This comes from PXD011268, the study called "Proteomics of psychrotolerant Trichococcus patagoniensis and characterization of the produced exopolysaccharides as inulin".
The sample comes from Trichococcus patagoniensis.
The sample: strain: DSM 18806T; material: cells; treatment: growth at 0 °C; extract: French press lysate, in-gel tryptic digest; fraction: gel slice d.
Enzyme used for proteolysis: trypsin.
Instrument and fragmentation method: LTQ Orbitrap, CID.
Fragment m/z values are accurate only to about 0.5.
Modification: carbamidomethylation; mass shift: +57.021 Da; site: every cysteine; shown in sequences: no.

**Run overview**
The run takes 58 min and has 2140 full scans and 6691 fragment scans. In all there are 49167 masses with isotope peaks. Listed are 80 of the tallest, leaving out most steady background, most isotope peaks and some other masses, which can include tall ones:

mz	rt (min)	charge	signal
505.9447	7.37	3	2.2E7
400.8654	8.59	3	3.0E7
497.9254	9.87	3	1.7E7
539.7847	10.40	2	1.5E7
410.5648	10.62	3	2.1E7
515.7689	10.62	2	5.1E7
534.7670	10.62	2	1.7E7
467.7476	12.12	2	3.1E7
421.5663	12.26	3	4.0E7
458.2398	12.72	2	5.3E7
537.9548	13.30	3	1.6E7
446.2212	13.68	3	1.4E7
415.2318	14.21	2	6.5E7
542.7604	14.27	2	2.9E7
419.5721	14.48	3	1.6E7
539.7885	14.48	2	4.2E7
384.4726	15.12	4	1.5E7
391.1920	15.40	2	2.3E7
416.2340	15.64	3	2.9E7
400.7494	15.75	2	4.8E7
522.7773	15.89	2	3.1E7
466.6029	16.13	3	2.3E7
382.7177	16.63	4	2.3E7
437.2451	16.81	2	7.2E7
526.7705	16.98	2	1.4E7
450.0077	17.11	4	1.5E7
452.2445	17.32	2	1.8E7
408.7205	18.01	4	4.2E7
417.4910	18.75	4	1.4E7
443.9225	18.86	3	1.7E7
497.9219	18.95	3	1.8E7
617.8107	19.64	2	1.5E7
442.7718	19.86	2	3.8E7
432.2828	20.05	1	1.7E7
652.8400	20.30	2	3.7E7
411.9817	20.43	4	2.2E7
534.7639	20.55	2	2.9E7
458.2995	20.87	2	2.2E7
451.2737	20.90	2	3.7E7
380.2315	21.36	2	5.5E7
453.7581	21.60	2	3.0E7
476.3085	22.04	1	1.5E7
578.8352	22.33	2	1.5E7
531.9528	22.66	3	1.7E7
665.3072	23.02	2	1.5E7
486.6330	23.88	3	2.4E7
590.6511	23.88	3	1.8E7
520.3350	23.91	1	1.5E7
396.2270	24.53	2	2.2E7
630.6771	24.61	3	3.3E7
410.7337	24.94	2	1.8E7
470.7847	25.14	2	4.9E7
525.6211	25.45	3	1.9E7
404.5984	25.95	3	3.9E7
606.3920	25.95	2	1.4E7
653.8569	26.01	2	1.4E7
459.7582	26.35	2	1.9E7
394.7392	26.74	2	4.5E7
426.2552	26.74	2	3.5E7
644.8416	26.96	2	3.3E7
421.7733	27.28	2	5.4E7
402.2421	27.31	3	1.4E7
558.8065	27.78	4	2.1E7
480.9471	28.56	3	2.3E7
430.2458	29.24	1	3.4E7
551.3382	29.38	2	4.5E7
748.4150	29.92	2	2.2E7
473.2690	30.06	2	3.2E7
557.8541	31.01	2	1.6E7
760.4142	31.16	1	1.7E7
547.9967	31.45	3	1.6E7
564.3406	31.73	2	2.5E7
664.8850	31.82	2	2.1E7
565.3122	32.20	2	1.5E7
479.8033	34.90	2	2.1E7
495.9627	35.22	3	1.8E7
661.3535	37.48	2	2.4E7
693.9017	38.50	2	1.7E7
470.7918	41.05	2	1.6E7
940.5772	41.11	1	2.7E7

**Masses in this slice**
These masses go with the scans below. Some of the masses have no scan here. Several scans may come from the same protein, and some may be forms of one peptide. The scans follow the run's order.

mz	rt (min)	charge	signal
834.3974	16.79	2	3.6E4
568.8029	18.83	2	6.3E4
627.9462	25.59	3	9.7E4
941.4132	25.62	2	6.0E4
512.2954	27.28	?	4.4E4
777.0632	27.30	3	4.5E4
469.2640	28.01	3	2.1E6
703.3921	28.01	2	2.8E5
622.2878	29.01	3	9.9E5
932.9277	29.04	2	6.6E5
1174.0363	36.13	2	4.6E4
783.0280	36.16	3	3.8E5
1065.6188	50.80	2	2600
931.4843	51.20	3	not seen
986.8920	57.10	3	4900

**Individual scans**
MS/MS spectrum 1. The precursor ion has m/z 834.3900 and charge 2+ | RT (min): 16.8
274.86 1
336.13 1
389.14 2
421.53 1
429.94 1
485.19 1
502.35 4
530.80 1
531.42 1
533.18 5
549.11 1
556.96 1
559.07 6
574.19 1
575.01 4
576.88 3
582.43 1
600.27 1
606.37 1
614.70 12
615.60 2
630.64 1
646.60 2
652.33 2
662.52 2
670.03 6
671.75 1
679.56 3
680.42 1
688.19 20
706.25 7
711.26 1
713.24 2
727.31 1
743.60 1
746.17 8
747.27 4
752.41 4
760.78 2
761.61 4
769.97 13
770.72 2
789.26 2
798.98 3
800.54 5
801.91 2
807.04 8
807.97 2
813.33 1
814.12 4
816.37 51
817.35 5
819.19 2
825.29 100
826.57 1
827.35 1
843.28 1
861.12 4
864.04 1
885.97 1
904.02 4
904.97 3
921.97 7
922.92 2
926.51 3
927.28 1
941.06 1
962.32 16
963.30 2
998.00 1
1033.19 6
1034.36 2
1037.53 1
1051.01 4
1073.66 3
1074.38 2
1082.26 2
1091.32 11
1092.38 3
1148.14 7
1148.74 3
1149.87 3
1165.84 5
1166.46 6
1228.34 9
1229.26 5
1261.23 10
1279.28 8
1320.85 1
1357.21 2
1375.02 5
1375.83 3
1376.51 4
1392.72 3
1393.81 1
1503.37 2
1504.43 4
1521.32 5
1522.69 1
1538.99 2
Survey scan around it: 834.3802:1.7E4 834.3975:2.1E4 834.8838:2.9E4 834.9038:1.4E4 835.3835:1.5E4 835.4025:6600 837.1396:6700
First choice: EYFHETDEDINKK (almost certain)
Assigned peaks:
m/z 389.14: y3+
m/z 559.07: b4-H2O+
m/z 576.88: b4+
m/z 614.70: y10++
m/z 688.19: b5-H2O+ or y11++
m/z 706.25: b5+
m/z 746.17: y6+
m/z 747.27: y6+ isotope
m/z 769.97: y12++
m/z 789.26: b6-H2O+
m/z 807.04: b6+
m/z 807.97: b6+ isotope
m/z 825.29: precursor-H2O++
m/z 861.12: y7+
m/z 904.02: b7-H2O+
m/z 921.97: b7+
m/z 922.92: b7+ isotope
m/z 962.32: y8+
m/z 963.30: y8+ isotope
m/z 1033.19: b8-H2O+
m/z 1034.36: b8-H2O+ isotope
m/z 1051.01: b8+
m/z 1091.32: y9+
m/z 1092.38: y9+ isotope
m/z 1148.14: b9-H2O+
m/z 1228.34: y10+
m/z 1229.26: y10+ isotope
m/z 1261.23: b10-H2O+
m/z 1279.28: b10+
m/z 1504.43: b12-NH3+

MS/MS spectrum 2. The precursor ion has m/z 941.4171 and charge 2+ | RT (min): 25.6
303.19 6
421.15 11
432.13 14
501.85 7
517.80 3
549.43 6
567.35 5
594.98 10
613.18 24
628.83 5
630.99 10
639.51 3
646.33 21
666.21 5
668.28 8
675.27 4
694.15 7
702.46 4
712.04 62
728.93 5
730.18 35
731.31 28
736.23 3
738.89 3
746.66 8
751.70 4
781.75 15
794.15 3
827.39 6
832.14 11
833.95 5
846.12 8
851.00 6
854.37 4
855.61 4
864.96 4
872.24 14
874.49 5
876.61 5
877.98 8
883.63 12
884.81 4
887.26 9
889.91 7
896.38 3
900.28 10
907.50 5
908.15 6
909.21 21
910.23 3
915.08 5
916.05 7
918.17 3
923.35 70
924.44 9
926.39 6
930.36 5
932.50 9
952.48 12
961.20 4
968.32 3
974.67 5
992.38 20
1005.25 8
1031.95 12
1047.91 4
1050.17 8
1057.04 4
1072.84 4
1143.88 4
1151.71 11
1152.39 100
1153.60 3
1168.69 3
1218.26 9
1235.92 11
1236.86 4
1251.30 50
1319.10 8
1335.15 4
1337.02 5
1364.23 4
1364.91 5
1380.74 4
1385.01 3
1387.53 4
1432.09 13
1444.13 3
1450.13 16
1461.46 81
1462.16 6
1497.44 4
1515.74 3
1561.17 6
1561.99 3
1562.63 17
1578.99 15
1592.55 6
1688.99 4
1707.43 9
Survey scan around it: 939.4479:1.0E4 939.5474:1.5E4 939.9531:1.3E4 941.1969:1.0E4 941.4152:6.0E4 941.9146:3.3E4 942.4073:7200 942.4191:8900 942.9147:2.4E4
First choice: N(deam)GM(ox)TPIVCCGETLEQR (almost certain)
Assigned peaks:
m/z 303.19: y2+
m/z 421.15: b4+
m/z 432.13: y3+
m/z 613.18: b6-H2O+
m/z 630.99: b6+
m/z 646.33: y5+
m/z 712.04: b7-H2O+
m/z 730.18: b7+
m/z 781.75: y13++
m/z 832.14: y7+
m/z 872.24: b8-H2O+
m/z 932.50: precursor-H2O++
m/z 992.38: y8+
m/z 1050.17: b9+
m/z 1152.39: y9+
m/z 1218.26: b11-H2O+
m/z 1251.30: y10+
m/z 1461.46: y12+
m/z 1562.63: y13+
m/z 1707.43: b15+

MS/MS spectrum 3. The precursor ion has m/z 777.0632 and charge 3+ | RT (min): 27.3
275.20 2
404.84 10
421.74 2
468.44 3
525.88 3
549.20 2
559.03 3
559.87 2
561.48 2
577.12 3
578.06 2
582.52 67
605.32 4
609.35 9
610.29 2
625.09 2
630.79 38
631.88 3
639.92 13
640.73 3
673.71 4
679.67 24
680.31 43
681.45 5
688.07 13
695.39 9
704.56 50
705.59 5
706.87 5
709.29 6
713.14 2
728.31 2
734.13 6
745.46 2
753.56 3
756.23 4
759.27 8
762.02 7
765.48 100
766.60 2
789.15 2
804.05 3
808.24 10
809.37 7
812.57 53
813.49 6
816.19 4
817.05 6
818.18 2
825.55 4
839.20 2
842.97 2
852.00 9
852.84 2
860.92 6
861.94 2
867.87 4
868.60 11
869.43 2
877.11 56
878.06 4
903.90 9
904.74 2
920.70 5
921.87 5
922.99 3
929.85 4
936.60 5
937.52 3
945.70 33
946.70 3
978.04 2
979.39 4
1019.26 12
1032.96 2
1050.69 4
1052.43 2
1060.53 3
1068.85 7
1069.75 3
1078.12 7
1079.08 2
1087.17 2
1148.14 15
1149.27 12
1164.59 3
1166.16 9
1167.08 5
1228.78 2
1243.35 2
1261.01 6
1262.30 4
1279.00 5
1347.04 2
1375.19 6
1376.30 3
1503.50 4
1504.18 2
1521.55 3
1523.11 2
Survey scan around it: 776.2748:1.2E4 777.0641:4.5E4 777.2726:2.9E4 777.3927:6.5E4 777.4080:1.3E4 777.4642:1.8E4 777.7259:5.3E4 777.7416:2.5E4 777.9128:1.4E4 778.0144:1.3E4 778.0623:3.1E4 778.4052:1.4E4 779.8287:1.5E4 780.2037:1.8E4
Compared with scan 1, the neutral mass is about 661.40 Da heavier. The peaks in common include scan 1's b4+. Moved by the same mass, divided by the ion's charge: scan 1's y3+ to 1050.69 (y9+ here), y10++ to 945.70 (y16++ here).
First choice: EYFHETDEDINKKAHAILR (almost certain)
Assigned peaks:
m/z 404.84: y7++
m/z 577.12: b4+
m/z 582.52: y10++
m/z 609.35: y5+
m/z 610.29: y5+ isotope
m/z 630.79: y16+++
m/z 639.92: y11++
m/z 679.67: y17+++
m/z 680.31: y6+
m/z 681.45: y6+ isotope
m/z 688.07: b5-H2O+ or b11-H2O++
m/z 695.39: y12-H2O++
m/z 704.56: y12++
m/z 762.02: y13++
m/z 808.24: y7+
m/z 812.57: y14++
m/z 852.00: b14-H2O++
m/z 860.92: b14++
m/z 877.11: y15++
m/z 945.70: y16++
m/z 1019.26: y17++
m/z 1050.69: y9+
m/z 1078.12: b18++
m/z 1148.14: b9-H2O+
m/z 1149.27: b9-H2O+ isotope
m/z 1166.16: b9+
m/z 1167.08: b9+ isotope
m/z 1503.50: b12-H2O+
m/z 1521.55: b12+

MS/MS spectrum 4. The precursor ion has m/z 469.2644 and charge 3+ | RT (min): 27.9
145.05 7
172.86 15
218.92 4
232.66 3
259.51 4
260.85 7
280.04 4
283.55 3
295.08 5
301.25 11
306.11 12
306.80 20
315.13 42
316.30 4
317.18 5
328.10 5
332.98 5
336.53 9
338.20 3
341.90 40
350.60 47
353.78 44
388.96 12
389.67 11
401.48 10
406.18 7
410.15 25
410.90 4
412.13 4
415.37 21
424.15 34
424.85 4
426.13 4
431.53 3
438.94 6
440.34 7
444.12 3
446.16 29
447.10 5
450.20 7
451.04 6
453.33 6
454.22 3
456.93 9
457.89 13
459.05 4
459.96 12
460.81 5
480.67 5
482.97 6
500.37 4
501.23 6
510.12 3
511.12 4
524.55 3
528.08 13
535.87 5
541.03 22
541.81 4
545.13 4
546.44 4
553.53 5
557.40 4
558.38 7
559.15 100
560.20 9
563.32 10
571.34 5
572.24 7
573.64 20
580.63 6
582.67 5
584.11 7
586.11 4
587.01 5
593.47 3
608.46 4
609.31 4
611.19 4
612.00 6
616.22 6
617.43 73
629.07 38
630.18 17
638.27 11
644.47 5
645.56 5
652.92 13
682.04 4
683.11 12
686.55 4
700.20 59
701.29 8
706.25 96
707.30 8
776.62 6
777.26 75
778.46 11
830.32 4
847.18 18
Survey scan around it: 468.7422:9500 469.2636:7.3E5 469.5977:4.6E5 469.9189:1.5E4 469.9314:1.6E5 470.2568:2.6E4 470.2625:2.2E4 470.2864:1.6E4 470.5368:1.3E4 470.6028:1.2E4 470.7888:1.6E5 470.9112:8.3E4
First choice: TAKEAQAFIEAVK (almost certain)
Assigned peaks:
m/z 172.86: b2+
m/z 306.11: b6-H2O++
m/z 315.13: b6++
m/z 350.60: b7++
m/z 353.78: y6++
m/z 388.96: y7++
m/z 424.15: b8++
m/z 446.16: y4+
m/z 447.10: y4+ isotope
m/z 559.15: y5+
m/z 560.20: y5+ isotope
m/z 617.43: y11++
m/z 629.07: b6+
m/z 652.92: y12++
m/z 700.20: b7+
m/z 701.29: b7+ isotope
m/z 706.25: y6+
m/z 707.30: y6+ isotope
m/z 777.26: y7+
m/z 847.18: b8+

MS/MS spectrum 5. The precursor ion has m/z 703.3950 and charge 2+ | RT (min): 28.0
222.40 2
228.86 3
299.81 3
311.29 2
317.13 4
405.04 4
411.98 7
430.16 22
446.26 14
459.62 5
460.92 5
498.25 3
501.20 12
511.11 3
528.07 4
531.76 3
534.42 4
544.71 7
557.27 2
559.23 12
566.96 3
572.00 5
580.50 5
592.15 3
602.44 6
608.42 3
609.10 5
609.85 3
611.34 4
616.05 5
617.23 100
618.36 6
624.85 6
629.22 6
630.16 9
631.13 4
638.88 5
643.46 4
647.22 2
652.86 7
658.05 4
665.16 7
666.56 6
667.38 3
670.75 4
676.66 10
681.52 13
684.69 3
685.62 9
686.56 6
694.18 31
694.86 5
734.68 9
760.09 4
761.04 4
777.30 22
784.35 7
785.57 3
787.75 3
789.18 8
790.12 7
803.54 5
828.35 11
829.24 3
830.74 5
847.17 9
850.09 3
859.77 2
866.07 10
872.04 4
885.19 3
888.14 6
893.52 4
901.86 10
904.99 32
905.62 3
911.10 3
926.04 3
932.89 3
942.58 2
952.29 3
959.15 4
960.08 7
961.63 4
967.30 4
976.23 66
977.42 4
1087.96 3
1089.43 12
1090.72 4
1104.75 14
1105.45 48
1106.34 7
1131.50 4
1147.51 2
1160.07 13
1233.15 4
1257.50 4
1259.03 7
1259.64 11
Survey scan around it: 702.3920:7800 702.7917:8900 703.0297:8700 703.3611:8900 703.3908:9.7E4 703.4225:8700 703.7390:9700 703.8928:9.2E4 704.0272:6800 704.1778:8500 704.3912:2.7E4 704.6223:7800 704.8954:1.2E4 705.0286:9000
Same neutral mass as scan 4, in a different charge state and at about the same time. Shared peaks include scan 4's b6+, b8+, y4+, y5+, y7+ and y11++.
First choice: TAKEAQAFIEAVK (almost certain)
Assigned peaks:
m/z 317.13: y3+
m/z 430.16: b4+
m/z 446.26: y4+
m/z 501.20: b5+
m/z 559.23: y5+
m/z 617.23: y11++
m/z 629.22: b6+
m/z 630.16: b12++
m/z 694.18: precursor-H2O++
m/z 777.30: y7+
m/z 847.17: b8+
m/z 976.23: y9+
m/z 977.42: y9+ isotope
m/z 1089.43: b10+
m/z 1105.45: y10+
m/z 1106.34: y10+ isotope
m/z 1259.64: b12+

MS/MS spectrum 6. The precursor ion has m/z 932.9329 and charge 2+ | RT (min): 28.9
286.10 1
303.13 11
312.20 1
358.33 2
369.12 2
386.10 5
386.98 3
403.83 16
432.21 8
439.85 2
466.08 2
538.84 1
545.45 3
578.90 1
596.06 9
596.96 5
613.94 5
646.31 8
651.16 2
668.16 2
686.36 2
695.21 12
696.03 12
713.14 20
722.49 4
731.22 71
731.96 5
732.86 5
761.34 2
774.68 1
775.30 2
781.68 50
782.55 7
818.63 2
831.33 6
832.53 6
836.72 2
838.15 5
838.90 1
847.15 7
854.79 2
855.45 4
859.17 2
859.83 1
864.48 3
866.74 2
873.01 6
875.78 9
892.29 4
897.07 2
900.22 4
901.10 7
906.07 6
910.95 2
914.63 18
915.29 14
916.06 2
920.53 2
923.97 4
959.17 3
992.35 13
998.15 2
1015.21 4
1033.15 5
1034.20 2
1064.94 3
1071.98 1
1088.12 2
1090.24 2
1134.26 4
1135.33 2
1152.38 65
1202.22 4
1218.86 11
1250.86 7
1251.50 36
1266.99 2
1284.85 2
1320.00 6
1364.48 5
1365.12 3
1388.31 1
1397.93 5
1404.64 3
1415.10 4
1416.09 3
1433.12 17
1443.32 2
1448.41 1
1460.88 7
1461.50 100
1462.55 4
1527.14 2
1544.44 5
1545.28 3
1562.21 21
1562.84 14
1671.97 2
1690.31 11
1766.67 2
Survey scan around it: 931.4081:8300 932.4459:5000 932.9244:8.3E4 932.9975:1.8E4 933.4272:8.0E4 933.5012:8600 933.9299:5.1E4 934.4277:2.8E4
Compared with scan 2, the neutral mass is about 16.97 Da lighter. Shared peaks include that scan's y3+, y5+, y8+, y9+, y10+, y12+ and y13++. Shifted by that mass: that scan's b4+ to 403.83, b7+ to 713.14, b9+ to 1033.15.
First choice: NGMTPIVCCGETLEQR (almost certain)
Assigned peaks:
m/z 303.13: y2+ or b3+
m/z 386.10: b4-H2O+
m/z 403.83: b4+
m/z 432.21: y3+
m/z 596.06: b6-H2O+
m/z 646.31: y5+
m/z 695.21: b7-H2O+
m/z 696.03: b7-NH3+
m/z 713.14: b7+
m/z 731.22: y12++
m/z 775.30: y6+
m/z 781.68: y13++
m/z 855.45: b8-H2O+
m/z 875.78: y15++
m/z 923.97: precursor-H2O++
m/z 992.35: y8+
m/z 1015.21: b9-H2O+
m/z 1033.15: b9+
m/z 1034.20: b9+ isotope
m/z 1134.26: y9-H2O+
m/z 1152.38: y9+
m/z 1251.50: y10+
m/z 1364.48: y11+
m/z 1461.50: y12+
m/z 1462.55: y12+ isotope
m/z 1562.84: y13+ or b14+

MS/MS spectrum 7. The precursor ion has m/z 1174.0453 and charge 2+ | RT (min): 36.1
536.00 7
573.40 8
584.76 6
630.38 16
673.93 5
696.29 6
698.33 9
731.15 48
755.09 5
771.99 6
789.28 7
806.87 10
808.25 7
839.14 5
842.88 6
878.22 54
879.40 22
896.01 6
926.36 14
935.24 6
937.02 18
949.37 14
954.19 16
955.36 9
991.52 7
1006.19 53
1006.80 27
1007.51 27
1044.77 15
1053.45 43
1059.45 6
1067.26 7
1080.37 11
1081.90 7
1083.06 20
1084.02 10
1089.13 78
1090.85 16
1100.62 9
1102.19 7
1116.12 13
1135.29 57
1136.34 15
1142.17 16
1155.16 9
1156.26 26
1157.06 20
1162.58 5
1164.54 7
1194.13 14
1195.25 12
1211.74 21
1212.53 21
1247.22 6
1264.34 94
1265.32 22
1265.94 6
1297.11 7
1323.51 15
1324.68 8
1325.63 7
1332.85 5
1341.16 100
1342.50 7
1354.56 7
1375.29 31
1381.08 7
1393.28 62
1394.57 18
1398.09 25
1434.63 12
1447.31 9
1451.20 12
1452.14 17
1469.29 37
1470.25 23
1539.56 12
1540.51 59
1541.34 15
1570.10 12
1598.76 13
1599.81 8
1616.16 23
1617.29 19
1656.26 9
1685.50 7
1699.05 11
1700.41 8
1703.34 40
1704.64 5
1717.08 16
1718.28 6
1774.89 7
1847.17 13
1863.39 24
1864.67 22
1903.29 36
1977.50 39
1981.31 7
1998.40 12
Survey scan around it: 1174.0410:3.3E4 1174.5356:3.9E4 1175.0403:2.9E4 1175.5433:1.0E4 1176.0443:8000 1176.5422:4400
First choice: VAAQNCYFEEEGAFTGEISPK (almost certain)
Assigned peaks:
m/z 731.15: y7+
m/z 806.87: b7+
m/z 878.22: y8+
m/z 879.40: y8+ isotope
m/z 937.02: b8-NH3+
m/z 949.37: y9+
m/z 954.19: b8+
m/z 955.36: b8+ isotope
m/z 1006.19: y10+
m/z 1053.45: y18++
m/z 1083.06: b9+
m/z 1084.02: b9+ isotope
m/z 1089.13: y19++
m/z 1135.29: y11+
m/z 1136.34: y11+ isotope
m/z 1194.13: b10-H2O+
m/z 1195.25: b10-H2O+ isotope
m/z 1247.22: y12-NH3+
m/z 1264.34: y12+
m/z 1265.32: y12+ isotope
m/z 1341.16: b11+
m/z 1381.08: b12-NH3+
m/z 1393.28: y13+
m/z 1398.09: b12+
m/z 1451.20: b13-H2O+
m/z 1452.14: b13-NH3+
m/z 1469.29: b13+
m/z 1470.25: b13+ isotope
m/z 1540.51: y14+
m/z 1541.34: y14+ isotope
m/z 1685.50: y15-H2O+
m/z 1700.41: b15-NH3+
m/z 1703.34: y15+
m/z 1863.39: y16+
m/z 1903.29: b17+
m/z 1977.50: y17+
m/z 1998.40: b18-H2O+

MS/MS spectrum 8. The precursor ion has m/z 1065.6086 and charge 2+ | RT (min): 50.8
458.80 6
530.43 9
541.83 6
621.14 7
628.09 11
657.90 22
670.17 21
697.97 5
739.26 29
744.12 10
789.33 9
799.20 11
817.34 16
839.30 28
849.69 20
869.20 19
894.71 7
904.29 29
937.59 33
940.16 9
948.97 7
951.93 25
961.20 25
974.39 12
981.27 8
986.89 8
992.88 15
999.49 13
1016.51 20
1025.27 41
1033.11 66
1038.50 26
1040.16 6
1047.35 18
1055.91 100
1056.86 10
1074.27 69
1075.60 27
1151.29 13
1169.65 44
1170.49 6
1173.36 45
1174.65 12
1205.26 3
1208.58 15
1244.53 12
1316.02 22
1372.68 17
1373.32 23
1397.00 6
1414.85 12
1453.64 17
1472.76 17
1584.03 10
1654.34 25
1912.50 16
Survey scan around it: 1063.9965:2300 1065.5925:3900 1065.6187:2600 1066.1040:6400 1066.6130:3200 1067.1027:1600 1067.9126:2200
First choice: VPAFDKVEAVIGSPALFLEK (almost certain)
Assigned peaks:
m/z 657.90: b6+
m/z 739.26: b7-H2O+
m/z 799.20: y7-H2O+
m/z 817.34: y7+
m/z 869.20: b8-NH3+
m/z 904.29: y8+
m/z 940.16: b9-NH3+
m/z 961.20: y9+
m/z 1074.27: y10+
m/z 1151.29: b11-H2O+
m/z 1169.65: b11+
m/z 1170.49: b11+ isotope
m/z 1173.36: y11+
m/z 1244.53: y12+
m/z 1373.32: y13+
m/z 1472.76: y14+

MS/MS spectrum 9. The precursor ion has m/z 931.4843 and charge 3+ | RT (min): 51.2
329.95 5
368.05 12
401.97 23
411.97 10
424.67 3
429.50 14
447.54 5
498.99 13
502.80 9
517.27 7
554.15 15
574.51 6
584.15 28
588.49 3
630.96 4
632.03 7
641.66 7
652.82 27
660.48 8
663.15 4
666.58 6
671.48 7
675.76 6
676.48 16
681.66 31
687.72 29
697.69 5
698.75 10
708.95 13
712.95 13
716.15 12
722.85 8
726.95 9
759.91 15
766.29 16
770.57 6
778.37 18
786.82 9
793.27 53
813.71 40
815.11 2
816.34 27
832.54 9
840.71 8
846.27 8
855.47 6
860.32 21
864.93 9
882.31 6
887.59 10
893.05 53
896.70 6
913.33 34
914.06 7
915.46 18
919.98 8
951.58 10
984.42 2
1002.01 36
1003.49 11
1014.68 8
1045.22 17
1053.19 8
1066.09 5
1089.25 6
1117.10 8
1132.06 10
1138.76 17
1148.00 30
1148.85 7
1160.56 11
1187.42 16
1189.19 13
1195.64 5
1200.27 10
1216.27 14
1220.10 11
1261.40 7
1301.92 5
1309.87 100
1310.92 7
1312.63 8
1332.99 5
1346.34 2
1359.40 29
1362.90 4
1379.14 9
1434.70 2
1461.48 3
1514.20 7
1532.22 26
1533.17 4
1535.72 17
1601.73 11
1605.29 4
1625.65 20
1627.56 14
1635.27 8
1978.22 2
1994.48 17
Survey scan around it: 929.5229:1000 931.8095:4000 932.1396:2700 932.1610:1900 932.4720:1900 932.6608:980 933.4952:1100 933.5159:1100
First choice: DANDTCGVVRATVATIFGQEVADKVR (almost certain)
Assigned peaks:
m/z 401.97: y3+
m/z 498.99: b5-H2O+
m/z 716.15: b7-H2O+ or b14++
m/z 766.29: b15++
m/z 793.27: y22+++
m/z 813.71: b16-H2O++
m/z 815.11: b8-H2O+
m/z 816.34: y7+
m/z 893.05: y25+++
m/z 984.42: y9-NH3+
m/z 1138.76: y21++ or b22++
m/z 1187.42: b23-NH3++ or b23-H2O++
m/z 1189.19: y22++
m/z 1261.40: y11+
m/z 1309.87: b25++
m/z 1359.40: b13+

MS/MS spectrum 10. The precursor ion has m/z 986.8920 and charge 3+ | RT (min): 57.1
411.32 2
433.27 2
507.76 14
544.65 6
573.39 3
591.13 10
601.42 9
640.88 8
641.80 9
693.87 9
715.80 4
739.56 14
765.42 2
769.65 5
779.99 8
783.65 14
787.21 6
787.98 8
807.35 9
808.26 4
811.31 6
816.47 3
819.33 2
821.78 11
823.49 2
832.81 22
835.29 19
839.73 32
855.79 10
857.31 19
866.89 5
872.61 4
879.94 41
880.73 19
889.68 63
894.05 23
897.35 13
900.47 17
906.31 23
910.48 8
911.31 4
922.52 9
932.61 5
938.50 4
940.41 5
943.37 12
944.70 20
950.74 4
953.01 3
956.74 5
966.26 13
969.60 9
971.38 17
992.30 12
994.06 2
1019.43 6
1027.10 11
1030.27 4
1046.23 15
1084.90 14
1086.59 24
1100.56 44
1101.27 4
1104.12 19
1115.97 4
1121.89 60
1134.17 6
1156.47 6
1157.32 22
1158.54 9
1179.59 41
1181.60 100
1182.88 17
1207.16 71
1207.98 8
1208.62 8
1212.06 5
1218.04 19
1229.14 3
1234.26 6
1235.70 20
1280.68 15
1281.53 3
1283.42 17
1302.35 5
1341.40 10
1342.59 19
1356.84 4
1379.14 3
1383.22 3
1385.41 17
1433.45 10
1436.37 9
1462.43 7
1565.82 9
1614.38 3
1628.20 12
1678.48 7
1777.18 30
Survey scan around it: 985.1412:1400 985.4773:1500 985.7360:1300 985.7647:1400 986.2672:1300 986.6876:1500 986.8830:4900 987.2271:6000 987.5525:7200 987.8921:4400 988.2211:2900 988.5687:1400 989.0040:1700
First choice: TTDGGITIM(ox)PNHTPIIVPLAIADLIVTR (almost certain)
Assigned peaks:
m/z 601.42: y5+
m/z 640.88: y12++
m/z 783.65: b15++
m/z 787.21: y7+
m/z 839.73: b16++
m/z 889.68: b17++
m/z 900.47: y8+
m/z 906.31: b9+
m/z 969.60: y18-H2O++
m/z 971.38: y9+
m/z 1027.10: y19++
m/z 1030.27: b20++
m/z 1086.59: b21++
m/z 1100.56: y20++
m/z 1121.89: b22++
m/z 1157.32: y21++
m/z 1179.59: b23++
m/z 1181.60: y11+
m/z 1280.68: y12+
m/z 1281.53: y12+ isotope
m/z 1342.59: b26++
m/z 1565.82: b15+

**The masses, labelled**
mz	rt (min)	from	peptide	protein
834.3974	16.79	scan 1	EYFHETDEDINKK	tpiA
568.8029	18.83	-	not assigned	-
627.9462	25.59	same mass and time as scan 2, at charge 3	N(deam)GM(ox)TPIVCCGETLEQR	tpiA
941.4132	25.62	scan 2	N(deam)GM(ox)TPIVCCGETLEQR	tpiA
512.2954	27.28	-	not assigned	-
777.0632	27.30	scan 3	EYFHETDEDINKKAHAILR	tpiA
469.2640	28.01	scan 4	TAKEAQAFIEAVK	tpiA
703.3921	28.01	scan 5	TAKEAQAFIEAVK	tpiA
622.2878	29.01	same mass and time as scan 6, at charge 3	NGMTPIVCCGETLEQR	tpiA
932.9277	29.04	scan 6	NGMTPIVCCGETLEQR	tpiA
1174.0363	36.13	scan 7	VAAQNCYFEEEGAFTGEISPK	tpiA
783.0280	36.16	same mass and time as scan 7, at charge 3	VAAQNCYFEEEGAFTGEISPK	tpiA
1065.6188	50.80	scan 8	VPAFDKVEAVIGSPALFLEK	tpiA
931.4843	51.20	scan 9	DANDTCGVVRATVATIFGQEVADKVR	tpiA
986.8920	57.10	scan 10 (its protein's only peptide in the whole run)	TTDGGITIM(ox)PNHTPIIVPLAIADLIVTR	atpC (rests on one peptide)

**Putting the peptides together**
- Scans 1, 2, 3, 4, 5, 6, 7, 8 and 9: 7 peptides of Triosephosphate isomerase (tpiA, A0A2T5IN60). These scans cover residues 15-27, 30-49, 61-81, 100-134 and 182-207 of its 251 residues.